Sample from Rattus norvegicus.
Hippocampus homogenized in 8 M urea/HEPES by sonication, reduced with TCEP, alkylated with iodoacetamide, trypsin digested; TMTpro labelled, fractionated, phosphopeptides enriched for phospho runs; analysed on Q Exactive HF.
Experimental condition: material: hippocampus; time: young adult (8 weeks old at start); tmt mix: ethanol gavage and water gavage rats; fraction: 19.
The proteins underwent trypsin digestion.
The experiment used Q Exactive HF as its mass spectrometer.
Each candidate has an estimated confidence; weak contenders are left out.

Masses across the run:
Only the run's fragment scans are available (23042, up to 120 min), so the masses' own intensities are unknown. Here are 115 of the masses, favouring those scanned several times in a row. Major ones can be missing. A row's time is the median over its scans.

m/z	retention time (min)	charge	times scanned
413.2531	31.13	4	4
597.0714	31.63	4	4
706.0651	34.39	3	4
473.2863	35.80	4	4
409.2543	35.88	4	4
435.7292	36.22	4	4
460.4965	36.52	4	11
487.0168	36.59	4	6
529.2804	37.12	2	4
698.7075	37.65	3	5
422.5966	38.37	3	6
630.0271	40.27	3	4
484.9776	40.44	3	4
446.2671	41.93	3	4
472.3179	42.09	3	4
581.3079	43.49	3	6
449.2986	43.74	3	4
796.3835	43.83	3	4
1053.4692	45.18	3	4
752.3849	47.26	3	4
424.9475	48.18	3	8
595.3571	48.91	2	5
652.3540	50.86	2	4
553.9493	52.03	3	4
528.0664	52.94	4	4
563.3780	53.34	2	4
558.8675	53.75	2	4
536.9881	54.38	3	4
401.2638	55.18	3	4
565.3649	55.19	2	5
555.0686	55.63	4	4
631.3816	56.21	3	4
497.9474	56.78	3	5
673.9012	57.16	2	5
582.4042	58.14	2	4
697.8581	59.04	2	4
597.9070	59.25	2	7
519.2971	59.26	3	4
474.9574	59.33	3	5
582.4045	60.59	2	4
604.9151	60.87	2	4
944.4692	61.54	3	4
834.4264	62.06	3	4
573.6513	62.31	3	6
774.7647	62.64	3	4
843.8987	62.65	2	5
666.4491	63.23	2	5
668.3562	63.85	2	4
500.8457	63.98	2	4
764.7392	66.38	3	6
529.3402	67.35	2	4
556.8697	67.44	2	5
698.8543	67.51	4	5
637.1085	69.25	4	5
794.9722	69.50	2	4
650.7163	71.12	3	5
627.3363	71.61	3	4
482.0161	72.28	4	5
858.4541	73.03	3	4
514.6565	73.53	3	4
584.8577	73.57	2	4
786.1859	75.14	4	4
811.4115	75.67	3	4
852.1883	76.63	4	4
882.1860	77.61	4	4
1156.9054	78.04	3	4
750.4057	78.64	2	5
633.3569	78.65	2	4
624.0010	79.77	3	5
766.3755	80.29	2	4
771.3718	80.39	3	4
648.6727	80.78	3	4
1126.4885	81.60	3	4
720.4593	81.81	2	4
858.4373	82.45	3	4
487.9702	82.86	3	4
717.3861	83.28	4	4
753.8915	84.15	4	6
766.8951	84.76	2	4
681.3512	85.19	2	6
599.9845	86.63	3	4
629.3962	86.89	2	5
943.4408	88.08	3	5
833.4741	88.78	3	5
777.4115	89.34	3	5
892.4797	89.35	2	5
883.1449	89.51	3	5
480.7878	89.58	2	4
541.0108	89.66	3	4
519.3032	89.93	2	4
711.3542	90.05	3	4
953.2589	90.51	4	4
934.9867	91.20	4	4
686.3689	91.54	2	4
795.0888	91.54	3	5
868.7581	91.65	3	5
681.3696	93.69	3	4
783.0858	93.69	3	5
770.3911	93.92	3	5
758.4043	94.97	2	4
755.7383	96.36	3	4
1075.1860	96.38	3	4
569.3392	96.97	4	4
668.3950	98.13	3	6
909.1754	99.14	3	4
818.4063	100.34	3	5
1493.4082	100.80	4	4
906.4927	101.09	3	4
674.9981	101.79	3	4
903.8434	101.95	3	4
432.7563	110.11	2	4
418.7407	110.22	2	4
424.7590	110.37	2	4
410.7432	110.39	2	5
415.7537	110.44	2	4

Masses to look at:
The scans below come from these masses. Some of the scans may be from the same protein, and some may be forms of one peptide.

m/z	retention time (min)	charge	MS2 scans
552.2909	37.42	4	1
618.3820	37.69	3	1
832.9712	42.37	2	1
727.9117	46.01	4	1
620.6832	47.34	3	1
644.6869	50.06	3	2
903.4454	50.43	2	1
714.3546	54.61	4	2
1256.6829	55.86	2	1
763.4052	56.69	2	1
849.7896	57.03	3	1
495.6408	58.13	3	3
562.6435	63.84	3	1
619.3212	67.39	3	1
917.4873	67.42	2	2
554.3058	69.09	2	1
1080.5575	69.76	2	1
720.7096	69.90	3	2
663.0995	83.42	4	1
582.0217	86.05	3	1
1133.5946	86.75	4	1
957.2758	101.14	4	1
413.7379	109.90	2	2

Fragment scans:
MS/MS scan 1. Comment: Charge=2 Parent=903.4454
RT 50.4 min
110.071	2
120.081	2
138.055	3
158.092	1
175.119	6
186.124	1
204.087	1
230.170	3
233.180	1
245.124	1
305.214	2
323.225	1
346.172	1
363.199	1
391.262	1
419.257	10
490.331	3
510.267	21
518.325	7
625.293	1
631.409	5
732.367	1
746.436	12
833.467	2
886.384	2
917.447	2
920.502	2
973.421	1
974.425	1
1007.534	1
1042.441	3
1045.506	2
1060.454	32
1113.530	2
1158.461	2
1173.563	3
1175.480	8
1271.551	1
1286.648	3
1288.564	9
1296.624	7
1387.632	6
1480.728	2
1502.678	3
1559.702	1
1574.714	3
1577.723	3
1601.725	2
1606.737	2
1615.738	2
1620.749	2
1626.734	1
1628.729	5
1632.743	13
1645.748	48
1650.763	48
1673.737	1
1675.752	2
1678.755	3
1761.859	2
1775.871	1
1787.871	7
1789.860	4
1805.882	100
Possible identities:
1) (tmtpro)-NVLDSSSSSDFTSR	almost certain
Protein: Calmodulin-regulated spectrin-associated protein 2 (Camsap2, D4AEC2)
Assigned peaks:
120.081 → Imm-F
158.092 → y1-NH3
175.119 → y1
245.124 → y2-NH3
305.214 → cleaved tag
346.172 → y3-NH3
363.199 → y3
391.262 → a1
419.257 → b1
490.331 → a2
510.267 → y4
518.325 → b2
625.293 → y5
631.409 → b3
746.436 → b4
833.467 → b5
886.384 → y8
920.502 → b6
973.421 → y9
1007.534 → b7
1042.441 → y10-H2O
1060.454 → y10
1158.461 → y11-NH3
1175.480 → y11
1288.564 → y12
1296.624 → b10
1387.632 → y13
1805.882 → p

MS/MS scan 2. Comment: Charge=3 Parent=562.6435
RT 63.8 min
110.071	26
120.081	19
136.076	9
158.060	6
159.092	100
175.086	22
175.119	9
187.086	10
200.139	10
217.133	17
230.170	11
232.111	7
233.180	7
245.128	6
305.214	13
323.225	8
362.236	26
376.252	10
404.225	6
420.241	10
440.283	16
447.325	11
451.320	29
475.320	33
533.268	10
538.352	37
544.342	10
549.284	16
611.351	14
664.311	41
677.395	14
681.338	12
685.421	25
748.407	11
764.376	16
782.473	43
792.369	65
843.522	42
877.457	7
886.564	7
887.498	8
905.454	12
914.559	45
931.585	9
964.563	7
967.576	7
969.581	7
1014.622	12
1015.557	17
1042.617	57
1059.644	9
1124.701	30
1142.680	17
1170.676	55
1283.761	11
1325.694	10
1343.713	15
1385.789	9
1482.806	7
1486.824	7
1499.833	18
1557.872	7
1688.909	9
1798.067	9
Possible identities: none found

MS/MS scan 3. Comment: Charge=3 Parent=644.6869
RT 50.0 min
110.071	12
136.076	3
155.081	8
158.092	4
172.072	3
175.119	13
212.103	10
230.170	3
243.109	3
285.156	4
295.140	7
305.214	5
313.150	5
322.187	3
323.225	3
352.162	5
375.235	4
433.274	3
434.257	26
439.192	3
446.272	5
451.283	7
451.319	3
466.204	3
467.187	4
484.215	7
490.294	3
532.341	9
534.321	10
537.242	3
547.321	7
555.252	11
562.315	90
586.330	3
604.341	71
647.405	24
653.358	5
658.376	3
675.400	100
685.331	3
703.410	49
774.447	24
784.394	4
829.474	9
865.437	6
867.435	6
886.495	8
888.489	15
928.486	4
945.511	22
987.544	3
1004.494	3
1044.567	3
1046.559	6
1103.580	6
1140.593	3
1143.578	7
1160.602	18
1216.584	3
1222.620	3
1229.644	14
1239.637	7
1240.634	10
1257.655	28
Possible identities:
1) (tmtpro)-EQLPGGTGNAVGTASIR	almost certain
Protein: Gamma-aminobutyric acid receptor subunit alpha-5 (Gabra5, P19969)
Assigned peaks:
155.081 → PG internal
158.092 → y1-NH3
172.072 → GN internal
175.119 → y1
212.103 → PGG internal
243.109 → GNA internal
285.156 → NAV internal
305.214 → cleaved tag
313.150 → PGGT internal
375.235 → y3
434.257 → b1
446.272 → y4
484.215 → PGGTGN internal
534.321 → a2
547.321 → y5
562.315 → b2
586.330 → y6-H2O
604.341 → y6
647.405 → a3
658.376 → b3-NH3
675.400 → b3
703.410 → y7
774.447 → y8
829.474 → b5
886.495 → b6
888.489 → y9
928.486 → y10-NH3
945.511 → y10
987.544 → b7
1044.567 → b8
1046.559 → y11
1103.580 → y12
1140.593 → b9-H2O
1143.578 → y13-NH3
1160.602 → y13
1229.644 → b10
1239.637 → y14-H2O
1240.634 → y14-NH3
1257.655 → y14

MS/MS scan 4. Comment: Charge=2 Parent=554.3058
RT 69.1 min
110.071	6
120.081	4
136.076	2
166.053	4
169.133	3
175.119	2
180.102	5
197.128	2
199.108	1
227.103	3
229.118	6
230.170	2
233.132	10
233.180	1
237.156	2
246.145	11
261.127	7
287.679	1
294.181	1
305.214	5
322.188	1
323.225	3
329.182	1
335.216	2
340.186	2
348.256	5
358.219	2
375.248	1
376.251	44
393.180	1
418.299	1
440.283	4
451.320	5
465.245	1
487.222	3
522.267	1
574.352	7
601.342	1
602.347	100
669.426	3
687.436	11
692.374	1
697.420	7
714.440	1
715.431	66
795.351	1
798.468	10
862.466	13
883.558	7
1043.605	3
Possible identities:
1) (tmtpro)-APEIM(ox)LN	highly likely
Protein: Mitogen-activated protein kinase 1 (Mapk1, P63086) (or a close relative)
Assigned peaks:
199.108 → PE-CO internal
227.103 → PE internal
229.118 → y2-NH3
233.132 → IM(ox)-CO internal
246.145 → y2
261.127 → IM(ox) internal
305.214 → cleaved tag
329.182 → y3-CH4SO
340.186 → PEI internal
348.256 → a1
376.251 → b1
393.180 → y3
487.222 → PEIM(ox) internal
574.352 → a3
602.347 → b3
687.436 → a4
697.420 → b4-H2O
715.431 → b4
798.468 → b5-CH4SO
862.466 → b5

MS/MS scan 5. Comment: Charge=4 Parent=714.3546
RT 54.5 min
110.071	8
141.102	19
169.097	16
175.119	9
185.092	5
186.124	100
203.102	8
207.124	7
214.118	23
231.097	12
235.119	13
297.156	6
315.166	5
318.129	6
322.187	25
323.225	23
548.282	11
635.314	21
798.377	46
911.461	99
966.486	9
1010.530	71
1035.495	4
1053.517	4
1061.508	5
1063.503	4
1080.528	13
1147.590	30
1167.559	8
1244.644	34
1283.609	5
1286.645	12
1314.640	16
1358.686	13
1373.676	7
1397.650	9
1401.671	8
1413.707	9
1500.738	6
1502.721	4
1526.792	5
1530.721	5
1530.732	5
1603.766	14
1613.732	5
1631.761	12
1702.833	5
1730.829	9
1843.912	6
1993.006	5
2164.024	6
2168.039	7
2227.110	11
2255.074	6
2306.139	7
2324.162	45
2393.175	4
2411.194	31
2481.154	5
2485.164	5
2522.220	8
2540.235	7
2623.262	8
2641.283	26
Possible identities:
1) (tmtpro)-NVTESPSFSAGDNPHVLYSPEFR	almost certain
Protein: Myelin-associated glycoprotein (Mag, P07722)
Assigned peaks:
110.071 → Imm-H
175.119 → y1
318.129 → TES internal
322.187 → y2
548.282 → y4
635.314 → y5
798.377 → y6
911.461 → y7
1010.530 → y8
1147.590 → y9
1244.644 → y10
1358.686 → y11
1530.732 → y13

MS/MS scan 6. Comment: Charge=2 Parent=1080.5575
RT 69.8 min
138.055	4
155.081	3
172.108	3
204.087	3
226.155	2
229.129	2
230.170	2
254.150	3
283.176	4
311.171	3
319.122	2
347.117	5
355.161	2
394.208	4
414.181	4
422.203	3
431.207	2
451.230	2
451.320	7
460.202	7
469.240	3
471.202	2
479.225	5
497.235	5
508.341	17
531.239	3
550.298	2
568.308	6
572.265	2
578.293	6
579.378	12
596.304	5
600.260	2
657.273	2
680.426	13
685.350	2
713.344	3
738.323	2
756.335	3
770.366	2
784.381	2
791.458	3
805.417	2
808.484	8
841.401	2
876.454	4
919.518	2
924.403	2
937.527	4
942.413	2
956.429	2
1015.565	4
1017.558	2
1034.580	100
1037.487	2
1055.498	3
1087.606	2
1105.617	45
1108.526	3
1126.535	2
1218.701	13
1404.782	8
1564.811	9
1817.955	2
Possible identities:
1) VGEGPGVC(cam)WLAPEQTAGK(tmtpro)	almost certain
Protein: Aminopeptidase B (Rnpep, O09175)
Assigned peaks:
155.081 → GP internal
254.150 → PGV internal
311.171 → GPGV internal
319.122 → C(cam)W-CO internal
347.117 → C(cam)W internal
355.161 → PEQ internal
414.181 → PGVC(cam) internal
422.203 → b5-H2O
451.320 → y1
460.202 → C(cam)WL internal
469.240 → a6
479.225 → b6-H2O
497.235 → b6
508.341 → y2
531.239 → C(cam)WLA internal
568.308 → a7
578.293 → b7-H2O
579.378 → y3
596.304 → b7
600.260 → PGVC(cam)W internal
680.426 → y4
713.344 → PGVC(cam)WL internal
738.323 → b8-H2O
756.335 → b8
791.458 → y5-NH3
808.484 → y5
919.518 → y6-H2O
924.403 → b9-H2O
937.527 → y6
942.413 → b9
1017.558 → y7-NH3
1034.580 → y7
1037.487 → b10-H2O
1055.498 → b10
1087.606 → y8-H2O
1105.617 → y8
1108.526 → b11-H2O
1126.535 → b11
1218.701 → y9
1404.782 → y10
1564.811 → y11
1817.955 → y14

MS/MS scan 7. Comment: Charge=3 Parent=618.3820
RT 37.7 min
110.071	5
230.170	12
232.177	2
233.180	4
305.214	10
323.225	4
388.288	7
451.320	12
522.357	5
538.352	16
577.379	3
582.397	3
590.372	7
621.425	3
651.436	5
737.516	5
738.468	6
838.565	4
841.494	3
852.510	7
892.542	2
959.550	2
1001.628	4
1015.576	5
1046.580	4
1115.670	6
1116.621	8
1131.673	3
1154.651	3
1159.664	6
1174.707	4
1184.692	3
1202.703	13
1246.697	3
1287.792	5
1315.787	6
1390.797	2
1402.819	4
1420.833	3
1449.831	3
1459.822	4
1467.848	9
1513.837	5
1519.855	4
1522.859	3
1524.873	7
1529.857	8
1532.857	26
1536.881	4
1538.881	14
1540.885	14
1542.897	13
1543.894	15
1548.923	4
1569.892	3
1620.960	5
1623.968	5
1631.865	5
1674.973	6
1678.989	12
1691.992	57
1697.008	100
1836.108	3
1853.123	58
Possible identities:
1) (tmtpro)-K(tmtpro)TYNSISK(tmtpro)	almost certain
Protein: Gamma-aminobutyric acid receptor subunit alpha-5 (Gabra5, P19969)
Assigned peaks:
305.214 → cleaved tag
451.320 → y1
538.352 → y2
651.436 → y3
737.516 → b1
738.468 → y4
838.565 → b2
852.510 → y5
1001.628 → b3
1015.576 → y6
1115.670 → b4
1116.621 → y7
1174.707 → a5
1184.692 → b5-H2O
1202.703 → b5
1287.792 → a6
1315.787 → b6
1402.819 → b7
1853.123 → p

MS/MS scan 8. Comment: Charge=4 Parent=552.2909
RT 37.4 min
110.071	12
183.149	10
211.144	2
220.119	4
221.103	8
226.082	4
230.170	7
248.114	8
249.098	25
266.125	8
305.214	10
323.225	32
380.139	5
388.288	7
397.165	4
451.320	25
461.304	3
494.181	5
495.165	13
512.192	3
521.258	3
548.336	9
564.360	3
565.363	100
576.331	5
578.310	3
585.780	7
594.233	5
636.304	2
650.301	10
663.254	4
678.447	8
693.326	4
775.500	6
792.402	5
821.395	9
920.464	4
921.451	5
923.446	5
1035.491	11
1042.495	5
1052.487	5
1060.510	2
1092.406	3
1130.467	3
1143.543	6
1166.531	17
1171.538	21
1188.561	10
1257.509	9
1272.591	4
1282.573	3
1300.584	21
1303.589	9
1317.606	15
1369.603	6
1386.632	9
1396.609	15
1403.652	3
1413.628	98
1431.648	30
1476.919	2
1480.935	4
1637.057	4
Possible identities:
1) (tmtpro)-QHMDVSGEENPLNK(tmtpro)	highly likely
Protein: Aminopeptidase B (Rnpep, O09175)
Assigned peaks:
110.071 → Imm-H
183.149 → PL-CO internal
211.144 → PL internal
305.214 → cleaved tag
451.320 → y1
521.258 → b7-H2O++
548.336 → y2-NH3
565.363 → y2
585.780 → b8-H2O++
650.301 → b9-H2O++
678.447 → y3
775.500 → y4
821.395 → b12++
1042.495 → b7-NH3
1171.538 → b8-NH3
1188.561 → b8
1300.584 → b9-NH3
1317.606 → b9
1403.652 → a10
1413.628 → b10-H2O
1431.648 → b10

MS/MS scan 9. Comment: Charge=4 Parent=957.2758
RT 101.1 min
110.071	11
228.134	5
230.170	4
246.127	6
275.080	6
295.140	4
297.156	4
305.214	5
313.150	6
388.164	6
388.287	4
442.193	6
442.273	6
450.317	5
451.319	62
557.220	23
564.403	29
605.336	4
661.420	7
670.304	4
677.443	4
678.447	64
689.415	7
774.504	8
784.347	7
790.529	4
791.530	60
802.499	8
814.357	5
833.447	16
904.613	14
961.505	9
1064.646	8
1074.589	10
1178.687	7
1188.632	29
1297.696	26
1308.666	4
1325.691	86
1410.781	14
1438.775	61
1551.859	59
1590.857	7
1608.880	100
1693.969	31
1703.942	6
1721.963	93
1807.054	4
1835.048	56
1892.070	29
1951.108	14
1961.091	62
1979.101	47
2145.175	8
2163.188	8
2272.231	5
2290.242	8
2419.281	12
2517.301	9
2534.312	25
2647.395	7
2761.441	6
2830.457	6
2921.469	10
Possible identities:
1) (tmtpro)-HYLDQLNHILGILGSPSQEDLNC(cam)IINLK(tmtpro)	almost certain
Protein: Mitogen-activated protein kinase 1 (Mapk1, P63086)
Assigned peaks:
110.071 → Imm-H
228.134 → LN internal
275.080 → NC(cam) internal
295.140 → PSQ-H2O internal
305.214 → cleaved tag
313.150 → PSQ internal
388.164 → LNC(cam) internal
442.193 → PSQE internal
442.273 → b1
451.319 → y1
557.220 → PSQED internal
564.403 → y2
605.336 → b2
661.420 → y3-NH3
670.304 → PSQEDL internal
678.447 → y3
774.504 → y4-NH3
791.530 → y4
833.447 → b4
904.613 → y5
961.505 → b5
1064.646 → y6
1074.589 → b6
1178.687 → y7
1188.632 → b7
1297.696 → a8
1308.666 → b8-NH3
1325.691 → b8
1410.781 → a9
1438.775 → b9
1551.859 → b10
1590.857 → b11-H2O
1608.880 → b11
1693.969 → a12
1703.942 → b12-H2O
1721.963 → b12
1807.054 → a13
1835.048 → b13
1892.070 → b14
1951.108 → a15
1961.091 → b15-H2O
1979.101 → b15
2145.175 → b17-H2O
2163.188 → b17
2517.301 → b20-H2O

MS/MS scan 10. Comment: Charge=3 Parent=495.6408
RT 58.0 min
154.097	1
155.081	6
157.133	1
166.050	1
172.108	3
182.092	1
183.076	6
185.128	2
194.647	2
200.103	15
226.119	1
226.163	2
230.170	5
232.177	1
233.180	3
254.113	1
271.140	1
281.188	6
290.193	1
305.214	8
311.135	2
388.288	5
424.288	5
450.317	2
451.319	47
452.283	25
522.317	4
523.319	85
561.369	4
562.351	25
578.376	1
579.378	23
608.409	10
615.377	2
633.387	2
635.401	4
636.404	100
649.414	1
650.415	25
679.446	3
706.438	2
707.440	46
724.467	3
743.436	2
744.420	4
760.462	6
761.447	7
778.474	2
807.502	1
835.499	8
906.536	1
Possible identities:
1) (tmtpro)-FALAQAQK(tmtpro)	almost certain
Protein: Mitochondrial import receptor subunit TOM70 (Tomm70, Q75Q39)
Assigned peaks:
157.133 → AL-CO internal
172.108 → AQ-CO internal
185.128 → AL internal
200.103 → AQ internal
226.163 → y1++
271.140 → AQA internal
290.193 → y2++
305.214 → cleaved tag
424.288 → a1
451.319 → y1
452.283 → b1
523.319 → b2
561.369 → y2-H2O
562.351 → y2-NH3
579.378 → y2
608.409 → a3
633.387 → y3-NH3
636.404 → b3
650.415 → y3
679.446 → a4
707.440 → b4
760.462 → y4-H2O
761.447 → y4-NH3
778.474 → y4
807.502 → a5
835.499 → b5
906.536 → b6

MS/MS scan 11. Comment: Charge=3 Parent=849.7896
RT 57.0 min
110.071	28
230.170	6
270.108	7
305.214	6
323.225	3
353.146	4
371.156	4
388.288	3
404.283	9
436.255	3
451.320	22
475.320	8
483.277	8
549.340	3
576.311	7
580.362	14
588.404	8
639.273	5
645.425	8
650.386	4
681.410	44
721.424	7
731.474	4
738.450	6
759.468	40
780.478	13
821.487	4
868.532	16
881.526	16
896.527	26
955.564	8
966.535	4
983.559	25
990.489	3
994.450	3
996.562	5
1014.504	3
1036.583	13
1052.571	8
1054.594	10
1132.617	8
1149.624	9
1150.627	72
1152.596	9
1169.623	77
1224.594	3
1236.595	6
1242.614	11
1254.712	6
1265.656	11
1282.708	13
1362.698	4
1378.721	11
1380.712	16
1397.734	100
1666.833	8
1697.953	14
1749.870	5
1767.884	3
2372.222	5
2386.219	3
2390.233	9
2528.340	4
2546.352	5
Possible identities:
1) (tmtpro)-VALGNHSADLDPGDTVTEK(tmtpro)	almost certain
Protein: Lysosomal-trafficking regulator (Lyst, A0A8I6B436)
Assigned peaks:
110.071 → Imm-H
270.108 → DPG internal
305.214 → cleaved tag
371.156 → PGDT internal
404.283 → b1
451.320 → y1
475.320 → b2
483.277 → b7-H2O++
576.311 → b9-H2O++
580.362 → y2
588.404 → b3
645.425 → b4
681.410 → y3
731.474 → a5
759.468 → b5
780.478 → y4
868.532 → a6
881.526 → y5
896.527 → b6
955.564 → a7
966.535 → b7-NH3
983.559 → b7
996.562 → y6
1036.583 → b8-H2O
1054.594 → b8
1132.617 → y8-H2O
1150.627 → y8
1152.596 → b9-NH3
1169.623 → b9
1254.712 → a10
1265.656 → y9
1282.708 → b10
1380.712 → b11-NH3
1397.734 → b11
1666.833 → b14
1749.870 → b15-H2O
1767.884 → b15

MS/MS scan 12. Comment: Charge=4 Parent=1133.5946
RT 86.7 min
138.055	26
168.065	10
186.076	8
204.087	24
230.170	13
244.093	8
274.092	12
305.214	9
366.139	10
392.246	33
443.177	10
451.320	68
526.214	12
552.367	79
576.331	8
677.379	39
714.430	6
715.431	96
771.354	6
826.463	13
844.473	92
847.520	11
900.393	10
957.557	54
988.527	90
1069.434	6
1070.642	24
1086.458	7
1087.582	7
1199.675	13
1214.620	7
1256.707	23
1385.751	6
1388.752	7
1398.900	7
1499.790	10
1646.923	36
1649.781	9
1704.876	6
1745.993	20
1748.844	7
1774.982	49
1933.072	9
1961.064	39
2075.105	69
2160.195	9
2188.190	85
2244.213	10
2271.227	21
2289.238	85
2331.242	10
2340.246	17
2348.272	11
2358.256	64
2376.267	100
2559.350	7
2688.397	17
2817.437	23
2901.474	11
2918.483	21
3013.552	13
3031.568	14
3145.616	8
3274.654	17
Possible identities:
1) (tmtpro)-SPSTPVDPEK(tmtpro)QWNLTSPSEETLNEGELLEYTK(tmtpro)	almost certain
Protein: Calmodulin-regulated spectrin-associated protein 2 (Camsap2, D4AEC2)
Assigned peaks:
244.093 → NE internal
305.214 → cleaved tag
392.246 → b1
443.177 → PSEE internal
451.320 → y1
552.367 → y2
576.331 → b3
677.379 → b4
715.431 → y3
826.463 → y4-H2O
844.473 → y4
957.557 → y5
988.527 → b7
1070.642 → y6
1087.582 → PEK(tmtpro)QWN internal
1199.675 → y7
1214.620 → b9
1256.707 → y8
1385.751 → y9
1499.790 → y10
1646.923 → b10
1774.982 → b11
1933.072 → a12
1961.064 → b12
2075.105 → b13
2160.195 → a14
2188.190 → b14
2271.227 → b15-H2O
2289.238 → b15
2348.272 → a16
2358.256 → b16-H2O
2376.267 → b16
2901.474 → b21-H2O

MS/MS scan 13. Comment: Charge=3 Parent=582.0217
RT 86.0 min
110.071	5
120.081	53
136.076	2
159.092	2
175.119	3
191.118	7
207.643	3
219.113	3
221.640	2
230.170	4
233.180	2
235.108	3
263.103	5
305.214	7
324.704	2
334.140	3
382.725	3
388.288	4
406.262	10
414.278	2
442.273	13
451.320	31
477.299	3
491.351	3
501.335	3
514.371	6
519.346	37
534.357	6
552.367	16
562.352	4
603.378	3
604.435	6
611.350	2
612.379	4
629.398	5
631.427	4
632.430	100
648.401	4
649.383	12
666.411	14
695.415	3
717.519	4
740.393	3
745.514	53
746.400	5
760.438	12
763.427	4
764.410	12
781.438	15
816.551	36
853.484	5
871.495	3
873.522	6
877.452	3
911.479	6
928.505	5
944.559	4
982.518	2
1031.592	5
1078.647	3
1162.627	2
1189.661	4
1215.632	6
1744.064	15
Possible identities:
1) (tmtpro)-TLLLAFDNTK(tmtpro)	almost certain
Protein: Lysosomal-trafficking regulator (Lyst, A0A8I6B436)
Assigned peaks:
120.081 → Imm-F
191.118 → AF-CO internal
219.113 → AF internal
235.108 → FD-CO internal
263.103 → FD internal
305.214 → cleaved tag
324.704 → y3-H2O++
334.140 → AFD internal
406.262 → b1
451.320 → y1
491.351 → a2
501.335 → b2-H2O
519.346 → b2
534.357 → y2-H2O
552.367 → y2
604.435 → a3
632.430 → b3
648.401 → y3-H2O
649.383 → y3-NH3
666.411 → y3
717.519 → a4
745.514 → b4
763.427 → y4-H2O
764.410 → y4-NH3
781.438 → y4
816.551 → b5
911.479 → y5-NH3
928.505 → y5
982.518 → y6-NH3
1078.647 → b7
Likely interfering peptide: (tmtpro)-HIGTSALMDLLLR, charge 3, m/z 582.01; its peaks: y1 175.119, y4 514.371, b3 612.379, y5 629.398, y6 760.438, b6 871.495, y7 873.522, y8 944.559, y9 1031.592, y11 1189.661

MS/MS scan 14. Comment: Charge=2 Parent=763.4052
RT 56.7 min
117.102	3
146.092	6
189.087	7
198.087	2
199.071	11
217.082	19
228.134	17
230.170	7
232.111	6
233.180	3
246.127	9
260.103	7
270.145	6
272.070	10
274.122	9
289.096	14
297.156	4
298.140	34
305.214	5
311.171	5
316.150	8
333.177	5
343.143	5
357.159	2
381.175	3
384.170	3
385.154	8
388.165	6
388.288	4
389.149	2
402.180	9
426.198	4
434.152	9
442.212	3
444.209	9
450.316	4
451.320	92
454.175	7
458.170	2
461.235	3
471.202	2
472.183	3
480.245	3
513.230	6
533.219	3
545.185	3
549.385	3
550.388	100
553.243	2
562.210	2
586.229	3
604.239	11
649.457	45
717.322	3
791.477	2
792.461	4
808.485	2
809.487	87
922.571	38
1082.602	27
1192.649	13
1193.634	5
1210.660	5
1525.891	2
Possible identities:
1) DTVQC(cam)LC(cam)VVK(tmtpro)	almost certain
Protein: Myelin-associated glycoprotein (Mag, P07722)
Assigned peaks:
189.087 → a2
199.071 → b2-H2O
217.082 → b2
228.134 → VQ internal
246.127 → C(cam)L-CO internal
274.122 → C(cam)L internal
289.096 → QC(cam) internal
298.140 → b3-H2O
305.214 → cleaved tag
316.150 → b3
388.165 → VQC(cam) internal
402.180 → QC(cam)L internal
426.198 → b4-H2O
434.152 → C(cam)LC(cam) internal
444.209 → b4
451.320 → y1
533.219 → C(cam)LC(cam)V internal
550.388 → y2
562.210 → QC(cam)LC(cam) internal
586.229 → b5-H2O
604.239 → b5
649.457 → y3
717.322 → b6
791.477 → y4-H2O
792.461 → y4-NH3
809.487 → y4
922.571 → y5
1082.602 → y6
1193.634 → y7-NH3
1210.660 → y7

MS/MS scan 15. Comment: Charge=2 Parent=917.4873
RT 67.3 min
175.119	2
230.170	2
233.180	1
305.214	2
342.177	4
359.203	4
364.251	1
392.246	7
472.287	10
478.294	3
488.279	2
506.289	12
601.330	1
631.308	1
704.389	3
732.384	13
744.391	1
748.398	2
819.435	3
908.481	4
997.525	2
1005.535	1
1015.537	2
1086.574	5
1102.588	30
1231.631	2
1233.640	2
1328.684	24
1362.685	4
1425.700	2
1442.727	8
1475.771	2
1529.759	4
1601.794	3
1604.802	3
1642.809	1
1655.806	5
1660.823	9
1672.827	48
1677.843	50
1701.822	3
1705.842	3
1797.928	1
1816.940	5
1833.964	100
Possible identities:
1) (tmtpro)-SNPEPSVAFELPSR	almost certain
Protein: Myelin-associated glycoprotein (Mag, P07722)
Assigned peaks:
175.119 → y1
305.214 → cleaved tag
342.177 → y3-NH3
359.203 → y3
364.251 → a1
392.246 → b1
472.287 → y4
478.294 → a2
488.279 → b2-H2O
506.289 → b2
601.330 → y5
631.308 → PSVAFE internal
704.389 → a4
732.384 → b4
748.398 → y6
819.435 → y7
908.481 → p-H2O++
997.525 → b7-H2O
1005.535 → y9
1015.537 → b7
1086.574 → b8
1102.588 → y10
1231.631 → y11
1233.640 → b9
1328.684 → y12
1362.685 → b10
1425.700 → y13-NH3
1442.727 → y13
1475.771 → b11
1833.964 → p

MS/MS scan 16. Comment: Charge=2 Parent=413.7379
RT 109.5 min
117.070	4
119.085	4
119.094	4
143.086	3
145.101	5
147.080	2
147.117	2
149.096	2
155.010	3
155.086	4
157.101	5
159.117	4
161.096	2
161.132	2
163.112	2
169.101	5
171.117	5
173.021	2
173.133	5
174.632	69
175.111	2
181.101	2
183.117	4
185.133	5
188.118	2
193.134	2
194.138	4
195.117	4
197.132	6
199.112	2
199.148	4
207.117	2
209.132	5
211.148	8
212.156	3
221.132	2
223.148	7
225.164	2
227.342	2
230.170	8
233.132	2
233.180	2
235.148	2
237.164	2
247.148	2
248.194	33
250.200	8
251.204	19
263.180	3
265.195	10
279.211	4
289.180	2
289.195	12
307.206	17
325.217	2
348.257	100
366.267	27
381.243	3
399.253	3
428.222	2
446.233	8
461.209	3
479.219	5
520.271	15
Possible identities: no peptide assigned

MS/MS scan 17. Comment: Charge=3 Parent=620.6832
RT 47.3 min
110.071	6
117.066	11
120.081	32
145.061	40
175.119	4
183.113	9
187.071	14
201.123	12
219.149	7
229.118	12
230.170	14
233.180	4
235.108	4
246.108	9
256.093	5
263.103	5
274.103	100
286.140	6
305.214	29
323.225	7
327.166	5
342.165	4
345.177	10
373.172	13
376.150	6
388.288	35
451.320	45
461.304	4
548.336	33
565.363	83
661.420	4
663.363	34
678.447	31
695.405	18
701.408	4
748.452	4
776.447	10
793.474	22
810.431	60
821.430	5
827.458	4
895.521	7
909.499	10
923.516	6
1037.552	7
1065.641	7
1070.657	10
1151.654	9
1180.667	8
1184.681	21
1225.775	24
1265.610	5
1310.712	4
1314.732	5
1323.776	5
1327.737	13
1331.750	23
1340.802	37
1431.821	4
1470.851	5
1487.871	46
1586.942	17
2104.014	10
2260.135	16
Possible identities:
1) SGEVFDK(tmtpro)DLNK(tmtpro)	almost certain
Protein: a variant or close relative of Disheveled-associated activator of morphogenesis 1 (Daam1, A0A8I6GM04)
Assigned peaks:
117.066 → a2
120.081 → Imm-F
145.061 → b2
187.071 → GE internal
201.123 → EV-CO internal
229.118 → EV internal
235.108 → FD-CO internal
246.108 → a3
256.093 → b3-H2O
263.103 → FD internal
274.103 → b3
286.140 → GEV internal
305.214 → cleaved tag
345.177 → a4
373.172 → b4
451.320 → y1
548.336 → y2-NH3
565.363 → y2
661.420 → y3-NH3
663.363 → DK(tmtpro)D internal
678.447 → y3
695.405 → FDK(tmtpro) internal
776.447 → y4-NH3
793.474 → y4
810.431 → FDK(tmtpro)D internal
1225.775 → y5
1323.776 → y6-NH3
1340.802 → y6
1470.851 → y7-NH3
1487.871 → y7
1586.942 → y8

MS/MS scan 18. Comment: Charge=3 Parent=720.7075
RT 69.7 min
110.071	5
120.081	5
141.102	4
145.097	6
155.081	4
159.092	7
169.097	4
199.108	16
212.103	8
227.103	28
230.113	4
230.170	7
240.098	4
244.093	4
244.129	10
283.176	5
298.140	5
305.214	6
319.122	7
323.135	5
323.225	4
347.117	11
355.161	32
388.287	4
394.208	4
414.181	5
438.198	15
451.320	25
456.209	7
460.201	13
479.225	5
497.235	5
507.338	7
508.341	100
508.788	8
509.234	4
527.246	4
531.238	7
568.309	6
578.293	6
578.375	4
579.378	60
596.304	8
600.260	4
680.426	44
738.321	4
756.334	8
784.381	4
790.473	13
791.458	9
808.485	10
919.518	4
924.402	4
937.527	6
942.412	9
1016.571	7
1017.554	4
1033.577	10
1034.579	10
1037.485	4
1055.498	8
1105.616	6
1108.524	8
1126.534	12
The same neutral mass as scan 6, in a different charge state and at about the same time. Recurring here: scan 6's y1, y2, y3, y4, y5, y6, y7 and y8.
Possible identities:
1) VGEGPGVC(cam)WLAPEQTAGK(tmtpro)	almost certain
Protein: Aminopeptidase B (Rnpep, O09175)
Assigned peaks:
141.102 → AP-CO internal
155.081 → GP internal
159.092 → Imm-W
169.097 → AP internal
199.108 → PE-CO internal
212.103 → GPG internal
227.103 → PE internal
230.113 → QT internal
244.093 → GEG internal
298.140 → APE internal
305.214 → cleaved tag
319.122 → C(cam)W-CO internal
347.117 → C(cam)W internal
355.161 → PEQ internal
414.181 → PGVC(cam) internal
451.320 → y1
456.209 → PEQT internal
460.201 → C(cam)WL internal
479.225 → b6-H2O
497.235 → b6
508.341 → y2
508.788 → y7-H2O++
527.246 → PEQTA internal
531.238 → C(cam)WLA internal
568.309 → a7
578.293 → b7-H2O
579.378 → y3
596.304 → b7
600.260 → PGVC(cam)W internal
680.426 → y4
738.321 → b8-H2O
756.334 → b8
790.473 → y5-H2O
791.458 → y5-NH3
808.485 → y5
919.518 → y6-H2O
924.402 → b9-H2O
937.527 → y6
942.412 → b9
1016.571 → y7-H2O
1017.554 → y7-NH3
1034.579 → y7
1037.485 → b10-H2O
1055.498 → b10
1105.616 → y8
1108.524 → b11-H2O
1126.534 → b11

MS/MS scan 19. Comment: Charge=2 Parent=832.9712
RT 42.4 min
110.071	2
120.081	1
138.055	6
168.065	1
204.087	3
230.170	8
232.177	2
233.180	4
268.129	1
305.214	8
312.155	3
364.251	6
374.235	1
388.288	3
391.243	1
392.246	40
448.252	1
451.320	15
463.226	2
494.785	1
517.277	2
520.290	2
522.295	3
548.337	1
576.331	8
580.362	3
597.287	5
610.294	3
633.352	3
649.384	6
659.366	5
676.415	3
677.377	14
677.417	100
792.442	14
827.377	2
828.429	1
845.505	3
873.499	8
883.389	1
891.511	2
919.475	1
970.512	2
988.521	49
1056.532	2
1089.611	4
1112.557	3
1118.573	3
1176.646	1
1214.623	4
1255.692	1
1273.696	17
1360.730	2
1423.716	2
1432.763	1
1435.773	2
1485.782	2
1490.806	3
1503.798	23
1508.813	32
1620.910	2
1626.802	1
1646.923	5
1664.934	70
Compared with scan 12, this peptide measures about 2866.42 Da lighter. Shared peaks include that scan's b1, b3, b4, b7, b9 and y1.
Possible identities:
1) (tmtpro)-SPSTPVDPEK(tmtpro)	almost certain
Protein: Calmodulin-regulated spectrin-associated protein 2 (Camsap2, D4AEC2)
Assigned peaks:
305.214 → cleaved tag
312.155 → PVD internal
364.251 → a1
392.246 → b1
451.320 → y1
494.785 → y6++
548.337 → a3
576.331 → b3
580.362 → y2
597.287 → PSTPVD internal
649.384 → a4
659.366 → b4-H2O
677.377 → b4
677.417 → y3
792.442 → y4
845.505 → a6
873.499 → b6
891.511 → y5
970.512 → b7-H2O
988.521 → b7
1089.611 → y7
1176.646 → y8
1214.623 → b9
1255.692 → y9-H2O
1273.696 → y9
1664.934 → p

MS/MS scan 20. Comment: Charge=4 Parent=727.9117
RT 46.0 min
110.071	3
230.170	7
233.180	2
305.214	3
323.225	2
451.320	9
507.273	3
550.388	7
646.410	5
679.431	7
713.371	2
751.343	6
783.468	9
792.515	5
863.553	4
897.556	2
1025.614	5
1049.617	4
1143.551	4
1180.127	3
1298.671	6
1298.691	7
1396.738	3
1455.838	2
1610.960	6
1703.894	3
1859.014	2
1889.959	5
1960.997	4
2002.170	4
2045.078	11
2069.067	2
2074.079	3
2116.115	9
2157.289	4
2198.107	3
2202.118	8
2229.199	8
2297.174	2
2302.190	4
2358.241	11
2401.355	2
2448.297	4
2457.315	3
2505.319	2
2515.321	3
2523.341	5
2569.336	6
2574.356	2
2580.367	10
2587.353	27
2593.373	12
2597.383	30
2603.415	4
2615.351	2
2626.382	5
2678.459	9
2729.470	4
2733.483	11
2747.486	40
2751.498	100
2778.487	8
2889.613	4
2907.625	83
Possible identities:
1) (tmtpro)-SDEDK(tmtpro)DK(tmtpro)EGEALEVK(tmtpro)	highly likely
Protein: Mitochondrial import receptor subunit TOM70 (Tomm70, Q75Q39)
Assigned peaks:
305.214 → cleaved tag
451.320 → y1
507.273 → b2
550.388 → y2
679.431 → y3
751.343 → b4
792.515 → y4
863.553 → y5
1049.617 → y7
1180.127 → b13++
1298.671 → b6
1610.960 → y9

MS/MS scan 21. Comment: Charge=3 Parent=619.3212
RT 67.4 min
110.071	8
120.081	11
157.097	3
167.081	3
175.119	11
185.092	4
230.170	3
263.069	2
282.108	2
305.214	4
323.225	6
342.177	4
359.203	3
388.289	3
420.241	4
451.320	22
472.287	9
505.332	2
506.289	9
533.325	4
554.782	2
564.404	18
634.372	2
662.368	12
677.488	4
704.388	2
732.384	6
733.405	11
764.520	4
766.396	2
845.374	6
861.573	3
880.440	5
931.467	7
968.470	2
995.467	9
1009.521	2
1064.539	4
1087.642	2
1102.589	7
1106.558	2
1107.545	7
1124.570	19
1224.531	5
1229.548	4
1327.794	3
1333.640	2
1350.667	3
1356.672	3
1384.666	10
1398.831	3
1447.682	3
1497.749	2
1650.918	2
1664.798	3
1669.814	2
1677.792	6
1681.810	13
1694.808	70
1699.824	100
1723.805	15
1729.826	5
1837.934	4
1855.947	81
Possible identities:
1) (tmtpro)-SNPEPSVAFELPSR with a sodium ion in place of a proton (+21.982 Da) (unlocalised)	about even
Protein: Myelin-associated glycoprotein (Mag, P07722), if the peptide is right
Assigned peaks:
120.081 → Imm-F
175.119 → y1
305.214 → cleaved tag
342.177 → y3-NH3
359.203 → y3
472.287 → y4
506.289 → b2
1102.589 → y10
1333.640 → y12-NH3
1350.667 → y12
1356.672 → a10
1384.666 → b10
1447.682 → y13-NH3
1497.749 → b11
1664.798 → b13-NH3
1855.947 → p

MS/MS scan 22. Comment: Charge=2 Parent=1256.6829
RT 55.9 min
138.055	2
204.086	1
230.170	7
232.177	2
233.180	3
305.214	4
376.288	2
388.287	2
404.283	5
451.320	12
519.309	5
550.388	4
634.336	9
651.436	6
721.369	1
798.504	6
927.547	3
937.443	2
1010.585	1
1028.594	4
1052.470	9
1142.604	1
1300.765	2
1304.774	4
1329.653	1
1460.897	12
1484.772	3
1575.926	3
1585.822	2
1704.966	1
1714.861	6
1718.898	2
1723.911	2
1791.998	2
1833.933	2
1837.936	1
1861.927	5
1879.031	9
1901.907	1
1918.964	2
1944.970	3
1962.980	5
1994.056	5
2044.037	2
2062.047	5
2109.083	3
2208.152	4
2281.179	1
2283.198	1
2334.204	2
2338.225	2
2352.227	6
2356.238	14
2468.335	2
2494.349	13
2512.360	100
Possible identities:
1) (tmtpro)-VDDSSEDK(tmtpro)TEFTVK(tmtpro)	almost certain
Protein: Alanine--tRNA ligase, cytoplasmic (Aars1, P50475)
Assigned peaks:
305.214 → cleaved tag
376.288 → a1
404.283 → b1
451.320 → y1
519.309 → b2
550.388 → y2
634.336 → b3
651.436 → y3
721.369 → b4
798.504 → y4
927.547 → y5
937.443 → b6
1010.585 → y6-H2O
1028.594 → y6
1052.470 → b7
1460.897 → y7
1484.772 → b8
1575.926 → y8
1585.822 → b9
1704.966 → y9
1714.861 → b10
1791.998 → y10
1833.933 → a11
1861.927 → b11
1879.031 → y11
1944.970 → b12-H2O
1962.980 → b12
1994.056 → y12
2044.037 → b13-H2O
2062.047 → b13
2109.083 → y13
2512.360 → p

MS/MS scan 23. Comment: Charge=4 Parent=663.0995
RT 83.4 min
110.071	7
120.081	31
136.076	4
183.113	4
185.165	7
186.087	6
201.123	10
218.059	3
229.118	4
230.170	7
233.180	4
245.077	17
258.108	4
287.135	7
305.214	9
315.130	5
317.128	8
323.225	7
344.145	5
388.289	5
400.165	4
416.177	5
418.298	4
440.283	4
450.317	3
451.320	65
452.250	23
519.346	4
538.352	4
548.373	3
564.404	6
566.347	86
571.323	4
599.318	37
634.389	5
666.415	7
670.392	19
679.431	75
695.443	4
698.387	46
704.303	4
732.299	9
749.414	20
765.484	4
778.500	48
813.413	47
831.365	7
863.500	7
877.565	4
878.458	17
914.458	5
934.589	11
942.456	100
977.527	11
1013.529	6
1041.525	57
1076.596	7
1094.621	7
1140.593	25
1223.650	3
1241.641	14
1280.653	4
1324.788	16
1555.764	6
Possible identities:
1) (tmtpro)-M(ox)FVDEVVTGQEC(cam)GVVLDK(tmtpro)	almost certain
Protein: Alanine--tRNA ligase, cytoplasmic (Aars1, P50475)
Assigned peaks:
120.081 → Imm-F
183.113 → VT-H2O internal
186.087 → GQ internal
201.123 → VT internal
218.059 → C(cam)G internal
229.118 → EV internal
245.077 → DE internal
258.108 → QE internal
287.135 → TGQ internal
305.214 → cleaved tag
315.130 → GQE internal
317.128 → C(cam)GV internal
344.145 → VDE internal
416.177 → TGQE internal
451.320 → y1
452.250 → b1
566.347 → y2
571.323 → a2
599.318 → b2
634.389 → b3-CH4SO
670.392 → a3
679.431 → y3
698.387 → b3
749.414 → b4-CH4SO
778.500 → y4
813.413 → b4
877.565 → y5
878.458 → b5-CH4SO
914.458 → a5
934.589 → y6
942.456 → b5
977.527 → b6-CH4SO
1013.529 → a6
1041.525 → b6
1076.596 → b7-CH4SO
1094.621 → y7
1140.593 → b7
1241.641 → b8
1280.653 → b9-H2O
1555.764 → b11

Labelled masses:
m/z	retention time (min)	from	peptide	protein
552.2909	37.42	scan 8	(tmtpro)-QHMDVSGEENPLNK(tmtpro)	Rnpep
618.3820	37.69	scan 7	(tmtpro)-K(tmtpro)TYNSISK(tmtpro)	Gabra5
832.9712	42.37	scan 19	(tmtpro)-SPSTPVDPEK(tmtpro)	Camsap2
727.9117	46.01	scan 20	(tmtpro)-SDEDK(tmtpro)DK(tmtpro)EGEALEVK(tmtpro)	Tomm70
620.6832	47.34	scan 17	SGEVFDK(tmtpro)DLNK(tmtpro)	a variant or close relative of Daam1
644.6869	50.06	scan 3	(tmtpro)-EQLPGGTGNAVGTASIR	Gabra5
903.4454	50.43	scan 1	(tmtpro)-NVLDSSSSSDFTSR	Camsap2
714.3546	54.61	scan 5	(tmtpro)-NVTESPSFSAGDNPHVLYSPEFR	Mag
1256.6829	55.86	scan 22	(tmtpro)-VDDSSEDK(tmtpro)TEFTVK(tmtpro)	Aars1
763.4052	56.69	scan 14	DTVQC(cam)LC(cam)VVK(tmtpro)	Mag
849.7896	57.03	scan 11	(tmtpro)-VALGNHSADLDPGDTVTEK(tmtpro)	Lyst
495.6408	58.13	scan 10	(tmtpro)-FALAQAQK(tmtpro)	Tomm70
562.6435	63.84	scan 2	unknown	-
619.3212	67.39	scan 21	(tmtpro)-SNPEPSVAFELPSR + a sodium ion in place of a proton (+21.982 Da) (site open) (only a guess)	Mag, if the peptide is right
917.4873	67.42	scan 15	(tmtpro)-SNPEPSVAFELPSR	Mag
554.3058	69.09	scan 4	(tmtpro)-APEIM(ox)LN	Mapk1 (or a close relative)
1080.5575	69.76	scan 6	VGEGPGVC(cam)WLAPEQTAGK(tmtpro)	Rnpep
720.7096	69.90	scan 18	VGEGPGVC(cam)WLAPEQTAGK(tmtpro)	Rnpep
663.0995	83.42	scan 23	(tmtpro)-M(ox)FVDEVVTGQEC(cam)GVVLDK(tmtpro)	Aars1
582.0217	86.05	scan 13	(tmtpro)-TLLLAFDNTK(tmtpro)	Lyst
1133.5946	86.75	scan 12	(tmtpro)-SPSTPVDPEK(tmtpro)QWNLTSPSEETLNEGELLEYTK(tmtpro)	Camsap2
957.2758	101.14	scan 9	(tmtpro)-HYLDQLNHILGILGSPSQEDLNC(cam)IINLK(tmtpro)	Mapk1
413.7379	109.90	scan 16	unknown	-

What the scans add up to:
- Scans 1, 12 and 19: 3 peptides of Calmodulin-regulated spectrin-associated protein 2 (Camsap2, D4AEC2). These scans cover residues 370-383 and 845-876 of its 1470 residues.
- Scans 3 and 7: 2 peptides of Gamma-aminobutyric acid receptor subunit alpha-5 (Gabra5, P19969). These scans cover residues 392-408 and 419-426 of its 464 residues.
- Scans 4 and 9: 2 peptides of Mitogen-activated protein kinase 1 (Mapk1, P63086). These scans cover residues 193-199 and 230-257 of its 358 residues. 1 of the peptides could also come from a close relative.
- Scans 5, 14 and 15: 3 peptides of Myelin-associated glycoprotein (Mag, P07722). These scans cover residues 426-449 and 541-563 of its 626 residues. Scan 21 may belong here too.
- Scans 6, 8 and 18: 2 peptides of Aminopeptidase B (Rnpep, O09175). These scans cover residues 144-161 and 381-394 of its 650 residues.
- Scans 10 and 20: 2 peptides of Mitochondrial import receptor subunit TOM70 (Tomm70, Q75Q39). These scans cover residues 281-295 and 436-443 of its 610 residues.
- Scans 11 and 13: 2 peptides of Lysosomal-trafficking regulator (Lyst, A0A8I6B436). These scans cover residues 1160-1178 and 3135-3144 of its 3840 residues.
- Scans 22 and 23: 2 peptides of Alanine--tRNA ligase, cytoplasmic (Aars1, P50475). These scans cover residues 514-531 and 551-564 of its 968 residues.